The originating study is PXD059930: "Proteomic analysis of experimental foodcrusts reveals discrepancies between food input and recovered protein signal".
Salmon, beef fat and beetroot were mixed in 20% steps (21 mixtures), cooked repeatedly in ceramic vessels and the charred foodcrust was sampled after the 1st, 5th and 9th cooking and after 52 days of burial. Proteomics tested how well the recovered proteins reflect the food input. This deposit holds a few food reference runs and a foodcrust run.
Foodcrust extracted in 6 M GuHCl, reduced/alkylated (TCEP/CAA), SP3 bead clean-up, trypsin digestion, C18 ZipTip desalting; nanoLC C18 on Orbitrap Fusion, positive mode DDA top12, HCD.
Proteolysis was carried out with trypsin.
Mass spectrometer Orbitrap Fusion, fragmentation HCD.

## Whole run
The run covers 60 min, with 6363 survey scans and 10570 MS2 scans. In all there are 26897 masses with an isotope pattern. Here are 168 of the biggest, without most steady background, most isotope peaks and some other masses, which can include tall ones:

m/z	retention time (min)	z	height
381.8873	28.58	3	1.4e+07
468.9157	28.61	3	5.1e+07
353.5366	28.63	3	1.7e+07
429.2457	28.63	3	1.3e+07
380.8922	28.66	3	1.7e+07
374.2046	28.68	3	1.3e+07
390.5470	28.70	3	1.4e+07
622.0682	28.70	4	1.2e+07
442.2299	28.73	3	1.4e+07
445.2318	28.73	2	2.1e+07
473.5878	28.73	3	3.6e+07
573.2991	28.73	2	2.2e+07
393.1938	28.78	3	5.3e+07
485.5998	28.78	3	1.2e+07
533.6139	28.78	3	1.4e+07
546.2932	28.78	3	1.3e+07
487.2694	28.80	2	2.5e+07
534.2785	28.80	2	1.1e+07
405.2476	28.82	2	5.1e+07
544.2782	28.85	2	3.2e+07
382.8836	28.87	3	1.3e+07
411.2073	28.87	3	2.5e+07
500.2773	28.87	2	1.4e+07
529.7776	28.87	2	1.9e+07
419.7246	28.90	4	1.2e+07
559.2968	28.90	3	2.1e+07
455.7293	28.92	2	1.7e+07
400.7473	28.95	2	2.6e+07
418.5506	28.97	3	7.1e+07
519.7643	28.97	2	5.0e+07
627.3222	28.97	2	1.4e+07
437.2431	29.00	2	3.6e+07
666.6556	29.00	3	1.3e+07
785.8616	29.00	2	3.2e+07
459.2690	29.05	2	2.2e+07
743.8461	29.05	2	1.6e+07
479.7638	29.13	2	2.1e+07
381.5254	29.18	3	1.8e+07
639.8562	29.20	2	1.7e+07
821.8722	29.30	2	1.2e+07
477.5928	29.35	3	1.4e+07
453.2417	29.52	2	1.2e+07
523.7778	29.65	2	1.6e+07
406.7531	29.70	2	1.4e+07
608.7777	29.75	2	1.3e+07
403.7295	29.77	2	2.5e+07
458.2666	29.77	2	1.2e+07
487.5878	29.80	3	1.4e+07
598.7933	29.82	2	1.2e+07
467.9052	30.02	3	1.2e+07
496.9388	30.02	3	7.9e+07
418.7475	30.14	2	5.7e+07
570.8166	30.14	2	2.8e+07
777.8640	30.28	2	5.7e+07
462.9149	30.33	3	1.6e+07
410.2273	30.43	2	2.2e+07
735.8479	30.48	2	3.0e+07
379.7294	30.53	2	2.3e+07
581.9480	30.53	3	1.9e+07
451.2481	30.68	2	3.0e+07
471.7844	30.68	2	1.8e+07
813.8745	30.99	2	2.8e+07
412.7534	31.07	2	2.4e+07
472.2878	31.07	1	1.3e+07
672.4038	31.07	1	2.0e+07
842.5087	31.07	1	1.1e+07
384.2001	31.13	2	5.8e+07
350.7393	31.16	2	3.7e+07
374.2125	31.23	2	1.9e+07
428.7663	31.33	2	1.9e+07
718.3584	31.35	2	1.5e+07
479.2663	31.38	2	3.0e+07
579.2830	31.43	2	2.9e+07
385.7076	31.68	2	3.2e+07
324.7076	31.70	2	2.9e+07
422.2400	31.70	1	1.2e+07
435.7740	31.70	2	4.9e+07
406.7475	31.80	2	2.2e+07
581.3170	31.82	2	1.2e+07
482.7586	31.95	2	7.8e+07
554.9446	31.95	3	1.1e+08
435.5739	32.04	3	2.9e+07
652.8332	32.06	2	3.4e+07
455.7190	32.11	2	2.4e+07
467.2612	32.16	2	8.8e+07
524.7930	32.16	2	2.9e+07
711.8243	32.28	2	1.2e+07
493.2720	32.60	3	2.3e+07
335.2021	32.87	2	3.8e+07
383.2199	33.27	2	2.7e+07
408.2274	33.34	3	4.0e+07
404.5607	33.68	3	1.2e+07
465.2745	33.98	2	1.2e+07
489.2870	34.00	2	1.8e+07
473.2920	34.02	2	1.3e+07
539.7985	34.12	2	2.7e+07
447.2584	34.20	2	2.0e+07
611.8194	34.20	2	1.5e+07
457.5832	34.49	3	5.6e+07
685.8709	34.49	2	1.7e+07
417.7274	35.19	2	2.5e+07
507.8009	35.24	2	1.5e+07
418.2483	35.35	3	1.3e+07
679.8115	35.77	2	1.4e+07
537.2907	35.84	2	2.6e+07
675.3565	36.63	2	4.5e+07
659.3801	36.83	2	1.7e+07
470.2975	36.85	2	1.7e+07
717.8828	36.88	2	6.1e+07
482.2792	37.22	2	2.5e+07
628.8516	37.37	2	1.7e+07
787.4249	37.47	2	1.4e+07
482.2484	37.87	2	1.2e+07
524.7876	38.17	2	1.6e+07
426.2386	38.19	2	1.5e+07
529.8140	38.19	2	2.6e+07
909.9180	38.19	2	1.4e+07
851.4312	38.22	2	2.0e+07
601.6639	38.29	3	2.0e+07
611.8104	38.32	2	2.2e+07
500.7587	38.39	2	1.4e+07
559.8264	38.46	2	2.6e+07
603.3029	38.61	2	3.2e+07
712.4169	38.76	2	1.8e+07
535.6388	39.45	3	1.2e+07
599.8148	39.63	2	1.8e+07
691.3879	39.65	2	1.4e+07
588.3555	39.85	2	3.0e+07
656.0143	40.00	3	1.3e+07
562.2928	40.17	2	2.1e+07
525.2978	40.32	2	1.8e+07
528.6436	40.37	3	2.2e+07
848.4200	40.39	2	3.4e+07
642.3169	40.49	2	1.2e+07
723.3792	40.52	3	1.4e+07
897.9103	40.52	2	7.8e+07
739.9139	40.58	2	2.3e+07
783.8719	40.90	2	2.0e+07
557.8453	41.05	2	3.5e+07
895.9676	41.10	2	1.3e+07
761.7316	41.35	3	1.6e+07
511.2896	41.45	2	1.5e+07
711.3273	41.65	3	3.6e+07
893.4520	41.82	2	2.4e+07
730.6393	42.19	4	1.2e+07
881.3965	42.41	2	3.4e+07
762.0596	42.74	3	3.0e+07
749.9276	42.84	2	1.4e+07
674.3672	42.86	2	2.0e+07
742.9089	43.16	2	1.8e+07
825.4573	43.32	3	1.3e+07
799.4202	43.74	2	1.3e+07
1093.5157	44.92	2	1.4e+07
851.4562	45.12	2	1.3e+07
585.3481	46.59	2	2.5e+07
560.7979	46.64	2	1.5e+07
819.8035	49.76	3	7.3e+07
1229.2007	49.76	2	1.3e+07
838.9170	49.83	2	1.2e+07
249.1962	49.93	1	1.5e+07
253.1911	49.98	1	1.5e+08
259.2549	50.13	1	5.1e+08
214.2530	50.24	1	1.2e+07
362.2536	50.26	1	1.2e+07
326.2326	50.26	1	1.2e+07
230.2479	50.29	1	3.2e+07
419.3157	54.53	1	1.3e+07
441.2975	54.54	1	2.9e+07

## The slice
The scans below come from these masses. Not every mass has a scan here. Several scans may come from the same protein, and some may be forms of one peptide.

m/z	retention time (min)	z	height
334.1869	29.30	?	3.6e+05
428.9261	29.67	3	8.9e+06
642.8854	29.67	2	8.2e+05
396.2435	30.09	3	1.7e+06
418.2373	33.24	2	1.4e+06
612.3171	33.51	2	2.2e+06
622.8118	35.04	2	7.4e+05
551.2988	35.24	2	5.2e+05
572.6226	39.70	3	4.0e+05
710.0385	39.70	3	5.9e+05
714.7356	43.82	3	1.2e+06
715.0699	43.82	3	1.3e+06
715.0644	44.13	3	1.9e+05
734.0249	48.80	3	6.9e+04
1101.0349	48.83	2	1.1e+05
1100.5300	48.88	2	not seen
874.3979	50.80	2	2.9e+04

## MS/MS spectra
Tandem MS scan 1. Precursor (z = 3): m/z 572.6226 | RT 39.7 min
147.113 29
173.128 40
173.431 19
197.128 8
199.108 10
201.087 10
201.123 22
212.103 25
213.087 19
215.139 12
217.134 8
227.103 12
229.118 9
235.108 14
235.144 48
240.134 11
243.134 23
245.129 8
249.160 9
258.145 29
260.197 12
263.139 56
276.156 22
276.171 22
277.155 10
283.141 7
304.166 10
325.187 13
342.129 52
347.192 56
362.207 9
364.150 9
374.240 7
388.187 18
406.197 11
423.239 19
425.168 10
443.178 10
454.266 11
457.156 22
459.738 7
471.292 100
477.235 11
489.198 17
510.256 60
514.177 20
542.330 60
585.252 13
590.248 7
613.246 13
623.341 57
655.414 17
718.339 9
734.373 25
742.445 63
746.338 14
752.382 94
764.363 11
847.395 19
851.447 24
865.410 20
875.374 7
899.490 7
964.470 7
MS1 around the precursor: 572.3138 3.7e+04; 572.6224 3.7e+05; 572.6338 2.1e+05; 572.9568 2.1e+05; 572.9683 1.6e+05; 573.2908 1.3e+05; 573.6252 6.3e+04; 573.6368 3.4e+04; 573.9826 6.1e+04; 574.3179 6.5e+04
Fragment assignments:
147.113 y1
276.156 y2
347.192 y3
510.256 y4
623.341 y5
752.382 y6
851.447 y7
276.171 b2
423.239 b3
764.363 b6
865.410 b7
964.470 b8
258.145 y2-H2O
734.373 y6-H2O
847.395 b7-H2O
342.129 int PED
364.150 int YAE
388.187 int ELY-H2O
406.197 int ELY
443.178 int PEDT
477.235 int ELYA
489.198 int FPED
ID: FKFPEDTVELYAEK
Posterior probability: 0.99
From: KH type-2 domain-containing protein (BVRB_010820, A0A0J8B2L2)

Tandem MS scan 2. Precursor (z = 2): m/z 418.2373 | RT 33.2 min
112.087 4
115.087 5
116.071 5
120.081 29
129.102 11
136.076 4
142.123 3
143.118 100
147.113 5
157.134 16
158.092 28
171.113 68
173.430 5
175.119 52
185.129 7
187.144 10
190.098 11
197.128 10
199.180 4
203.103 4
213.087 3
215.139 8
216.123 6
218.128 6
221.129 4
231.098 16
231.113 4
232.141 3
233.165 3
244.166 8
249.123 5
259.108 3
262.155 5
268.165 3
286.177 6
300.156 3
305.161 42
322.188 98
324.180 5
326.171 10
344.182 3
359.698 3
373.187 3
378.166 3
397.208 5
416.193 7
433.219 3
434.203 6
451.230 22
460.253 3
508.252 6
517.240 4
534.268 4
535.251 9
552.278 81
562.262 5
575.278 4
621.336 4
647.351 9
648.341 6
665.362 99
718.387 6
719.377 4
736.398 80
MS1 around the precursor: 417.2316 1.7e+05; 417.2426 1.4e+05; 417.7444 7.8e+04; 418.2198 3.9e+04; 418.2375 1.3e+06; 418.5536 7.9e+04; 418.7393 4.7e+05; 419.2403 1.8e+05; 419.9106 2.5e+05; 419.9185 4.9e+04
Fragment assignments:
175.119 y1
322.188 y2
451.230 y3
552.278 y4
665.362 y5
736.398 y6
171.113 b2
158.092 y1-NH3
305.161 y2-NH3
433.219 y3-H2O
434.203 y3-NH3
534.268 y4-H2O
535.251 y4-NH3
647.351 y5-H2O
648.341 y5-NH3
324.180 y5-H2O^2
718.387 y6-H2O
719.377 y6-NH3
359.698 y6-H2O^2
143.118 a2
157.134 int AL-CO
185.129 int AL
187.144 int LT-CO
197.128 int LT-H2O
203.103 int TE-CO
213.087 int TE-H2O
215.139 int LT
231.098 int TE
268.165 int ALT-H2O
286.177 int ALT
326.171 int LTE-H2O
344.182 int LTE
378.166 int TEF
112.087 imm(R-NH3)
120.081 imm(F)
ID: VALTEFR
Posterior probability: 0.99
From: PCI domain-containing protein (BVRB_5g125850, A0A0J8B9E3)

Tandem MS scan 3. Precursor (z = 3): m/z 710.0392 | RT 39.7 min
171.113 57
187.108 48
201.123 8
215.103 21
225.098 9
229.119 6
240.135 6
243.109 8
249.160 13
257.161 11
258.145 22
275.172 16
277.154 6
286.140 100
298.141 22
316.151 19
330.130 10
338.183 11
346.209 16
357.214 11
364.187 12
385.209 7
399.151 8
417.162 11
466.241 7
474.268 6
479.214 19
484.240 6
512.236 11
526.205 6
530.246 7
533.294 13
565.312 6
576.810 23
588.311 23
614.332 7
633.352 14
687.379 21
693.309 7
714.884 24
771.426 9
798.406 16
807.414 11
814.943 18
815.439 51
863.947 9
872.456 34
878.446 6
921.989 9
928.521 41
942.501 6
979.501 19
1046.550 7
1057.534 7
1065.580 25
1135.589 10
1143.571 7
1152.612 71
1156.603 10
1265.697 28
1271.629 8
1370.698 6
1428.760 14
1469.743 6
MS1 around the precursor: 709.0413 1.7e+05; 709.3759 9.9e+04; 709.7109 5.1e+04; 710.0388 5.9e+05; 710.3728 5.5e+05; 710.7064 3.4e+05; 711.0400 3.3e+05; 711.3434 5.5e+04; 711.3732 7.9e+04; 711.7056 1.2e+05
Fragment assignments:
275.172 y2
346.209 y3
474.268 y4
588.311 y5
687.379 y6
815.439 y7
928.521 y8
1065.580 y9
533.294 y9^2
1152.612 y10
576.810 y10^2
1265.697 y11
633.352 y11^2
1428.760 y12
714.884 y12^2
771.426 y13^2
814.943 y14^2
872.456 y15^2
921.989 y16^2
979.501 y17^2
171.113 b2
286.140 b3
385.209 b4
257.161 y2-H2O
798.406 y7-NH3
1135.589 y10-NH3
863.947 y15-NH3^2
258.145 a3
357.214 a4
187.108 int DV-CO
201.123 int SL
215.103 int DV
225.098 int SH
229.119 int LD
243.109 int NQ
249.160 int LY-CO
277.154 int LY
298.141 int DSL-H2O
316.151 int DSL
330.130 int DVD
338.183 int ISH
364.187 int SLY
417.162 int DVDS
466.241 int SHIQ
479.214 int DSLY
ID: GLDVDSLYISHIQVNQAQK
Posterior probability: 0.99
From: Ribosomal protein L22 (BVRB_011430, A0A0J8B5M2)

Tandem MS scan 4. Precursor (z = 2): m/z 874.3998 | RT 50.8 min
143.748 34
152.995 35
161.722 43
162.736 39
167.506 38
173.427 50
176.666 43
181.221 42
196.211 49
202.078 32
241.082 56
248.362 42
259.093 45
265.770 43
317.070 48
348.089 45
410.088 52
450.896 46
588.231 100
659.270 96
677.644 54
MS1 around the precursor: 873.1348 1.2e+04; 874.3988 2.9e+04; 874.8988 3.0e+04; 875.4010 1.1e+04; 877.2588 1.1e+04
Fragment assignments: none made
ID: no peptide assigned

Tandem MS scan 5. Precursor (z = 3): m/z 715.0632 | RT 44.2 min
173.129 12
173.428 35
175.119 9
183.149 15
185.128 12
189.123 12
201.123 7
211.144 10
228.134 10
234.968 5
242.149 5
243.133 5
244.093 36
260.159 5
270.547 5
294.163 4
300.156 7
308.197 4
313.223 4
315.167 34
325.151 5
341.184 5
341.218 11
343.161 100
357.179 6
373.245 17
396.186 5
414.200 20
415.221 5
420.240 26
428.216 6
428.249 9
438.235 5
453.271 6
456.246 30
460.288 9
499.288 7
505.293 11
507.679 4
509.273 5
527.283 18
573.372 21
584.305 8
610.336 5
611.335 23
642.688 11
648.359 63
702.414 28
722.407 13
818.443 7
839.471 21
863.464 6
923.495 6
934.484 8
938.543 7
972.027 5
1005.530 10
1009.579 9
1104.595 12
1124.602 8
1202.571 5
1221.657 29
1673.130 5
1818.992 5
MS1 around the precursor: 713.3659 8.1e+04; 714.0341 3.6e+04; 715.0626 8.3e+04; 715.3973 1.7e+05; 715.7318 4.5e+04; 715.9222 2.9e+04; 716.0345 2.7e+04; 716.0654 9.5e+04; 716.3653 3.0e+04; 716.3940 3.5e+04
Fragment assignments:
175.119 y1
460.288 y4
573.372 y5
702.414 y6
839.471 y7
420.240 y7^2
938.543 y8
1009.579 y9
505.293 y9^2
1124.602 y10
1221.657 y11
611.335 y11^2
818.443 y15^2
972.027 y18^2
648.359 y18^3
201.123 b2
173.129 a2
308.197 int LPP
415.221 int LEAT
453.271 int PLLE
ID: SLPPLLEATPN(+0.98)AVHELTLAR
Posterior probability: 0.99
From: PCI domain-containing protein (BVRB_5g125850, A0A0J8B9E3)

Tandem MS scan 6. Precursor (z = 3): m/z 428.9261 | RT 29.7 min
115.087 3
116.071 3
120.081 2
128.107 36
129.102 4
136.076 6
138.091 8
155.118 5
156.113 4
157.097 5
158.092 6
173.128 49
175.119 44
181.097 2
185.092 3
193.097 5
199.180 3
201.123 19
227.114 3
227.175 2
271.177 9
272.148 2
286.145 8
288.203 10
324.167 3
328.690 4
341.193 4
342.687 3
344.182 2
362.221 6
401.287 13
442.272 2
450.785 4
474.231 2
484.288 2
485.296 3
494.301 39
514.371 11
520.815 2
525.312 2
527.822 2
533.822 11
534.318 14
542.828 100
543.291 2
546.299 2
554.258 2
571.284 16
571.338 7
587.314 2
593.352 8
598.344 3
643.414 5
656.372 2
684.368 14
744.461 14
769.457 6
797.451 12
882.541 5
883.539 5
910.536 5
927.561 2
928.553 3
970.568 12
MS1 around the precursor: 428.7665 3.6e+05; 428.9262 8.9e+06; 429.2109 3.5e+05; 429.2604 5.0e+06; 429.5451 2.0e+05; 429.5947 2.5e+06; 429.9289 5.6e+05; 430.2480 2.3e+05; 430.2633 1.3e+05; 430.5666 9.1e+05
Fragment assignments:
175.119 y1
288.203 y2
401.287 y3
514.371 y4
643.414 y5
744.461 y6
450.785 y7^2
494.301 y8^2
542.828 y9^2
362.221 y9^3
593.352 y10^2
201.123 b2
158.092 y1-NH3
271.177 y2-NH3
883.539 y7-NH3
442.272 y7-NH3^2
970.568 y8-NH3
485.296 y8-H2O^2
533.822 y9-H2O^2
534.318 y9-NH3^2
173.128 a2
157.097 int PS-CO
185.092 int PS
199.180 int II-CO
227.175 int II
341.193 int PSR
344.182 int TEI
474.231 int SRTE
571.284 int PSRTE
684.368 int PSRTEI
ID: VTPSRTEIIIR
Posterior probability: 0.99
From: KH type-2 domain-containing protein (BVRB_010820, A0A0J8B2L2)

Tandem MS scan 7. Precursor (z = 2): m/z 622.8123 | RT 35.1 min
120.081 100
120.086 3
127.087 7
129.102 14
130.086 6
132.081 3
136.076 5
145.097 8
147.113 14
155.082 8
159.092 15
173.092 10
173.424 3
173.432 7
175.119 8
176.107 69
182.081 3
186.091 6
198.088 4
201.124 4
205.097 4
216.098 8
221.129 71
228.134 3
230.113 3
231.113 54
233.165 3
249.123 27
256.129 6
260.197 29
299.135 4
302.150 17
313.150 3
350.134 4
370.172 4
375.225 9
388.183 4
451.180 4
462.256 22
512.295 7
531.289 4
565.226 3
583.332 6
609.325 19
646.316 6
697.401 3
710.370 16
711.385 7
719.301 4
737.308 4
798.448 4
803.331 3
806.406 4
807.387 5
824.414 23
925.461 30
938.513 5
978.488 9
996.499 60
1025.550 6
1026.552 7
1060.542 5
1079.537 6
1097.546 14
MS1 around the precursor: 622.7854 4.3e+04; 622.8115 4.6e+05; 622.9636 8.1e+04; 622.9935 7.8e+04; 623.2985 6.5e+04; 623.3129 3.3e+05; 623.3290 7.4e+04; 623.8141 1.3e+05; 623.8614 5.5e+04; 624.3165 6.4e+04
Fragment assignments:
147.113 y1
260.197 y2
375.225 y3
462.256 y4
609.325 y5
710.370 y6
824.414 y7
925.461 y8
996.499 y9
1097.546 y10
249.123 b2
129.102 y1-H2O
130.086 y1-NH3
806.406 y7-H2O
807.387 y7-NH3
978.488 y9-H2O
1079.537 y10-H2O
231.113 b2-H2O
302.150 b3-H2O
221.129 a2
145.097 int TA-CO
155.082 int TA-H2O
173.092 int TA
198.088 int TN-H2O
216.098 int TN
350.134 int FSD
388.183 int TATN
451.180 int TFSD
120.081 imm(F)
ID: FTATNTFSDLK
Posterior probability: 0.99
From: Uncharacterized protein (BVRB_9g209050, A0A0J8BLG5)

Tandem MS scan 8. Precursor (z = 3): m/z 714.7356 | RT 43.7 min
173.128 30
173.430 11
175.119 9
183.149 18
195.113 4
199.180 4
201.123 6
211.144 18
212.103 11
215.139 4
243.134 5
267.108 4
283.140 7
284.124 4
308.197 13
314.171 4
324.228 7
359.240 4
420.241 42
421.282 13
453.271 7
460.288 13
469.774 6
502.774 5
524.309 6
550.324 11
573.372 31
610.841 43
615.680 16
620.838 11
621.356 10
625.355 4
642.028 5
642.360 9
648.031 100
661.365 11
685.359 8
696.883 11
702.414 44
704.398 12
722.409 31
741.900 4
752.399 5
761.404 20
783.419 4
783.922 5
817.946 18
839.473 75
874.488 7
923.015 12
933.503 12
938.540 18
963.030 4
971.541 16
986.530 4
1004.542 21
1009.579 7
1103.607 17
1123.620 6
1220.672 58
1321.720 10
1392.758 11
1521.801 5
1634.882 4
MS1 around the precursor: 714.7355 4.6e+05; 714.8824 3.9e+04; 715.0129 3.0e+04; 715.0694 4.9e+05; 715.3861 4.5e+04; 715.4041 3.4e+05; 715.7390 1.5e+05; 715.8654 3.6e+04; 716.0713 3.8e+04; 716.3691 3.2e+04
Compared with scan 5, the neutral mass is about 0.98 Da lighter. The peaks in common include scan 5's y1, y4, y5, y6, y7, y7^2, y8 and y9. Moved by the same mass, divided by the ion's charge: scan 5's y10 to 1123.620, y11 to 1220.672, y11^2 to 610.841, y15^2 to 817.946, y18^2 to 971.541.
Fragment assignments:
175.119 y1
359.240 y3
460.288 y4
573.372 y5
702.414 y6
839.473 y7
420.241 y7^2
938.540 y8
469.774 y8^2
1009.579 y9
1123.620 y10
1220.672 y11
610.841 y11^2
1321.720 y12
661.365 y12^2
1392.758 y13
696.883 y13^2
1521.801 y14
761.404 y14^2
1634.882 y15
817.946 y15^2
874.488 y16^2
923.015 y17^2
615.680 y17^3
971.541 y18^2
648.031 y18^3
201.123 b2
752.399 y14-H2O^2
963.030 y18-NH3^2
173.128 a2
183.149 int LP-CO
195.113 int PP
211.144 int LP
212.103 int PN
215.139 int LT
243.134 int LE
267.108 int HE
283.140 int PNA
308.197 int LPP
314.171 int LEA
324.228 int PLL
421.282 int LPPL
453.271 int PLLE
524.309 int PLLEA
550.324 int PPLLE
621.356 int PPLLEA
625.355 int PLLEAT
ID: SLPPLLEATPNAVHELTLAR
Posterior probability: 0.99
From: PCI domain-containing protein (BVRB_5g125850, A0A0J8B9E3)

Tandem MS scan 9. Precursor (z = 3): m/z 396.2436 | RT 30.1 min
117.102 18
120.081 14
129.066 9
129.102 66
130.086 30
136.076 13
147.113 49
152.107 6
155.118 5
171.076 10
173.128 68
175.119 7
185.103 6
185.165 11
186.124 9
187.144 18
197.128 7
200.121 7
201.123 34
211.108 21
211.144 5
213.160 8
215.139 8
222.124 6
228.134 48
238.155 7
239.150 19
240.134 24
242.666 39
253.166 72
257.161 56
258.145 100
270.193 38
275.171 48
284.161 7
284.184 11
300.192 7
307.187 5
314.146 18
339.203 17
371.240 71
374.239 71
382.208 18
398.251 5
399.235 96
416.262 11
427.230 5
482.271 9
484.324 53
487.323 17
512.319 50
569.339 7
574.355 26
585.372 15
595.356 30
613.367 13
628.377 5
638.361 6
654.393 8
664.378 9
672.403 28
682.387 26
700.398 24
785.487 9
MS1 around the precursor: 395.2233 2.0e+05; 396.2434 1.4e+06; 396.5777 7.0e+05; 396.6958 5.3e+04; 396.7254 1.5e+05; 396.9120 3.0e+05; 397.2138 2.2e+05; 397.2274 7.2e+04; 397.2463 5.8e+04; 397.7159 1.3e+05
Fragment assignments:
147.113 y1
275.171 y2
374.239 y3
487.323 y4
574.355 y5
270.193 b2
399.235 b3
200.121 b3^2
512.319 b4
613.367 b5
307.187 b5^2
700.398 b6
129.102 y1-H2O
130.086 y1-NH3
257.161 y2-H2O
258.145 y2-NH3
253.166 b2-NH3
382.208 b3-NH3
595.356 b5-H2O
682.387 b6-H2O
371.240 a3
484.324 a4
585.372 a5
672.403 a6
173.128 int SI-CO
185.165 int IV-CO
187.144 int LT-CO
197.128 int LT-H2O
201.123 int SI
213.160 int IV
215.139 int LT
228.134 int VQ
300.192 int SIV
ID: IRELTSIVQK
Posterior probability: 0.65
Alternatives: IRELTSLVQK (confidence 0.30)
Mass alone cannot separate the I and L versions.
From: KH type-2 domain-containing protein (BVRB_010820, A0A0J8B2L2)

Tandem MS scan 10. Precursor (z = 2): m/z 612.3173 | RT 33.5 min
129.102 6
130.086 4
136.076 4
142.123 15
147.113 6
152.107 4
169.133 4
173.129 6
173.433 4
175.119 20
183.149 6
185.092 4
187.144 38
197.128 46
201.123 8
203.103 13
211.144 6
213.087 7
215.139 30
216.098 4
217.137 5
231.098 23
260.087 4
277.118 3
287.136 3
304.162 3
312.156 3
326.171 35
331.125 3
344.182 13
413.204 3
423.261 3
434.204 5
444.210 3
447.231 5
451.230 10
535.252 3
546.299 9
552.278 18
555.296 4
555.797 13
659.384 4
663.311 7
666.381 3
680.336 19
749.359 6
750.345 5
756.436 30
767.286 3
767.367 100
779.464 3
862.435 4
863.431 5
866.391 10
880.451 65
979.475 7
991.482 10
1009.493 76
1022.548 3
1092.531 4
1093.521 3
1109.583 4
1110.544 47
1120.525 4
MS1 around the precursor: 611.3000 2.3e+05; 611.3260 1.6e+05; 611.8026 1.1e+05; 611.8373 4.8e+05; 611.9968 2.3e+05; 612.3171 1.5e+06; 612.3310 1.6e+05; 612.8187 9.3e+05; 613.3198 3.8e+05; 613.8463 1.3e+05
Fragment assignments:
175.119 y1
304.162 y2
451.230 y3
552.278 y4
680.336 y5
767.367 y6
880.451 y7
1009.493 y8
1110.544 y9
215.139 b2
344.182 b3
287.136 y2-NH3
434.204 y3-NH3
535.252 y4-NH3
663.311 y5-NH3
749.359 y6-H2O
750.345 y6-NH3
862.435 y7-H2O
863.431 y7-NH3
991.482 y8-H2O
1092.531 y9-H2O
1093.521 y9-NH3
197.128 b2-H2O
326.171 b3-H2O
187.144 a2
173.129 int LS-CO
201.123 int LS
203.103 int TE-CO
213.087 int TE-H2O
216.098 int SQ
231.098 int TE
277.118 int FE
ID: ITELSQTFER
Posterior probability: 0.99
From: PCI domain-containing protein (BVRB_5g125850, A0A0J8B9E3)

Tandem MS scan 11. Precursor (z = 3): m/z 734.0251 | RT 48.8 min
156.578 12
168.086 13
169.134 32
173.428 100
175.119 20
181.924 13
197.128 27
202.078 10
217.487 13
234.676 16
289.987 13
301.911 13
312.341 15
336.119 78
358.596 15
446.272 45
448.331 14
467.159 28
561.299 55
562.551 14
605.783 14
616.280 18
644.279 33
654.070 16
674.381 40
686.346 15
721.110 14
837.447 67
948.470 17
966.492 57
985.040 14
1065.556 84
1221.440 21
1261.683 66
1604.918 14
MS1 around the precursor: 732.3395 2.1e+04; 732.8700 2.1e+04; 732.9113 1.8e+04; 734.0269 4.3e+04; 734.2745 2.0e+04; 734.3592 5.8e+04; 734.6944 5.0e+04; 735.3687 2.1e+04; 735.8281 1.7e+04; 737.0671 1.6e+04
Fragment assignments:
175.119 y1
446.272 y4
561.299 y5
674.381 y6
837.447 y7
966.492 y8
1065.556 y9
1261.683 y11
336.119 b3
467.159 b4
948.470 y8-H2O
169.134 int PV-CO
197.128 int PV
ID: DGYMISSGQPVVEYIDSAIR
Posterior probability: 0.99
From: KH type-2 domain-containing protein (BVRB_010820, A0A0J8B2L2)

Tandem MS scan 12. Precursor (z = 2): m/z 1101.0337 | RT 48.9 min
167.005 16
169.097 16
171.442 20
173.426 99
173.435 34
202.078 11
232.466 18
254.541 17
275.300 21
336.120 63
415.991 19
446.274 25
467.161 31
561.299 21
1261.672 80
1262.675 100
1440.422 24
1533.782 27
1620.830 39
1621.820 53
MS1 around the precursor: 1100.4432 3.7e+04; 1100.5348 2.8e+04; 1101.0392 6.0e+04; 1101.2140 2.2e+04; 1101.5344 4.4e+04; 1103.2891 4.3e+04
Fragment assignments:
446.274 y4
561.299 y5
1261.672 y11
1533.782 y14
1620.830 y15
336.120 b3
467.161 b4
1262.675 y11 iso1
1621.820 y15 iso1
ID: DGYMISSGQPVVEYIDSAIR isolated at M+1
Posterior probability: 0.90
From: KH type-2 domain-containing protein (BVRB_010820, A0A0J8B2L2)

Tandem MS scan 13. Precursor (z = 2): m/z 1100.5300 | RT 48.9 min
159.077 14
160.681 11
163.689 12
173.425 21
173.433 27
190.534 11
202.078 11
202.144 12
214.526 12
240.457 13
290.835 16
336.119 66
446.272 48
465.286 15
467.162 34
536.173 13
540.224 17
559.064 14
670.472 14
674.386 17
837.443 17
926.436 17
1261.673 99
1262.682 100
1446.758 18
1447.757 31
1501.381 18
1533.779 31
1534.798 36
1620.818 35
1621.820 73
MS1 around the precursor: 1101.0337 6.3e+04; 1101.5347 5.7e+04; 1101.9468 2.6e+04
The same neutral mass as scan 11, in a different charge state and at about the same time. The peaks in common include that scan's b3, b4, y4, y6, y7 and y11.
Fragment assignments:
446.272 y4
674.386 y6
837.443 y7
1261.673 y11
1446.758 y13
1533.779 y14
1620.818 y15
336.119 b3
467.162 b4
159.077 int SA
1262.682 y11 iso1
1447.757 y13 iso1
ID: DGYMISSGQPVVEYIDSAIR
Posterior probability: 0.90
From: KH type-2 domain-containing protein (BVRB_010820, A0A0J8B2L2)

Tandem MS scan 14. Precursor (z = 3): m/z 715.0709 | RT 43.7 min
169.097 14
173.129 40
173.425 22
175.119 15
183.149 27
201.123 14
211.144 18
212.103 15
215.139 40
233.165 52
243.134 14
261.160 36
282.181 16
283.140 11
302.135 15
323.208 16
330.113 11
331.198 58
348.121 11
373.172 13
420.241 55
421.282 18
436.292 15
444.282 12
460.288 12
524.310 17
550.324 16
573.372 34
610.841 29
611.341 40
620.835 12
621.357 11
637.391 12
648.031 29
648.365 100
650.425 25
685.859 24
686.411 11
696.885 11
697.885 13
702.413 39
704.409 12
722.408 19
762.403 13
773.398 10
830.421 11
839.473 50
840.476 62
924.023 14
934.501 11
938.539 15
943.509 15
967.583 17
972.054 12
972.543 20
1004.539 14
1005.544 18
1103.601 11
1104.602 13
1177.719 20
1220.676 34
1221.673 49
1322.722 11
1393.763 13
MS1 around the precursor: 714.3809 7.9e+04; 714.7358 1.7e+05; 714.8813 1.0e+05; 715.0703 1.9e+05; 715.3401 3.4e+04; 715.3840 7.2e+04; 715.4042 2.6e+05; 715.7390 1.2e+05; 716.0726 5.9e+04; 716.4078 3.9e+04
Fragment assignments:
175.119 y1
460.288 y4
573.372 y5
702.413 y6
839.473 y7
420.241 y7^2
938.539 y8
1220.676 y11
610.841 y11^2
696.885 y13^2
648.031 y18^3
201.123 b2
173.129 a2
283.140 int PNA
302.135 int EAT
421.282 int LPPL
524.310 int PLLEA
550.324 int PPLLE
621.357 int PPLLEA
611.341 y11^2 iso1
648.365 y18^3 iso1
840.476 y7 iso1
1221.673 y11 iso1
ID: SLPPLLEATPNAVHELTLAR isolated at M+1
Posterior probability: 0.90
From: PCI domain-containing protein (BVRB_5g125850, A0A0J8B9E3)

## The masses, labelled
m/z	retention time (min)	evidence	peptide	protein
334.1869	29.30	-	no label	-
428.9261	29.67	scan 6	VTPSRTEIIIR	KH type-2 domain-containing protein (A0A0J8B2L2)
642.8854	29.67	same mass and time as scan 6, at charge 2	VTPSRTEIIIR	KH type-2 domain-containing protein (A0A0J8B2L2)
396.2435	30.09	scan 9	IRELTSIVQK (I or L uncertain)	KH type-2 domain-containing protein (A0A0J8B2L2)
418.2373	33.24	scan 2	VALTEFR	PCI domain-containing protein (A0A0J8B9E3)
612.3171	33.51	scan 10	ITELSQTFER	PCI domain-containing protein (A0A0J8B9E3)
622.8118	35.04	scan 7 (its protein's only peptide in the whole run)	FTATNTFSDLK	Uncharacterized protein (A0A0J8BLG5) (rests on one peptide)
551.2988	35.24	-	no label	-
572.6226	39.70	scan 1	FKFPEDTVELYAEK	KH type-2 domain-containing protein (A0A0J8B2L2)
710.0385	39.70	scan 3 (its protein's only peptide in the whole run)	GLDVDSLYISHIQVNQAQK	Ribosomal protein L22 (A0A0J8B5M2) (rests on one peptide)
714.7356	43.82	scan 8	SLPPLLEATPNAVHELTLAR	PCI domain-containing protein (A0A0J8B9E3)
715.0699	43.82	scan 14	SLPPLLEATPNAVHELTLAR isolated at M+1	PCI domain-containing protein (A0A0J8B9E3)
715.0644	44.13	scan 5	SLPPLLEATPN(+0.98)AVHELTLAR	PCI domain-containing protein (A0A0J8B9E3)
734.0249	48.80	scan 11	DGYMISSGQPVVEYIDSAIR	KH type-2 domain-containing protein (A0A0J8B2L2)
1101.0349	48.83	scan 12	DGYMISSGQPVVEYIDSAIR isolated at M+1	KH type-2 domain-containing protein (A0A0J8B2L2)
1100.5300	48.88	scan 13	DGYMISSGQPVVEYIDSAIR	KH type-2 domain-containing protein (A0A0J8B2L2)
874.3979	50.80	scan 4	no label	-

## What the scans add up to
- Scans 1, 6, 9, 11, 12 and 13: 4 peptides of KH type-2 domain-containing protein (BVRB_010820, A0A0J8B2L2). These scans cover residues 41-51, 66-75, 77-90 and 154-173 of its 239 residues.
- Scans 2, 5, 8, 10 and 14: 3 peptides of PCI domain-containing protein (BVRB_5g125850, A0A0J8B9E3). These scans cover residues 5-14 and 36-62 of its 267 residues.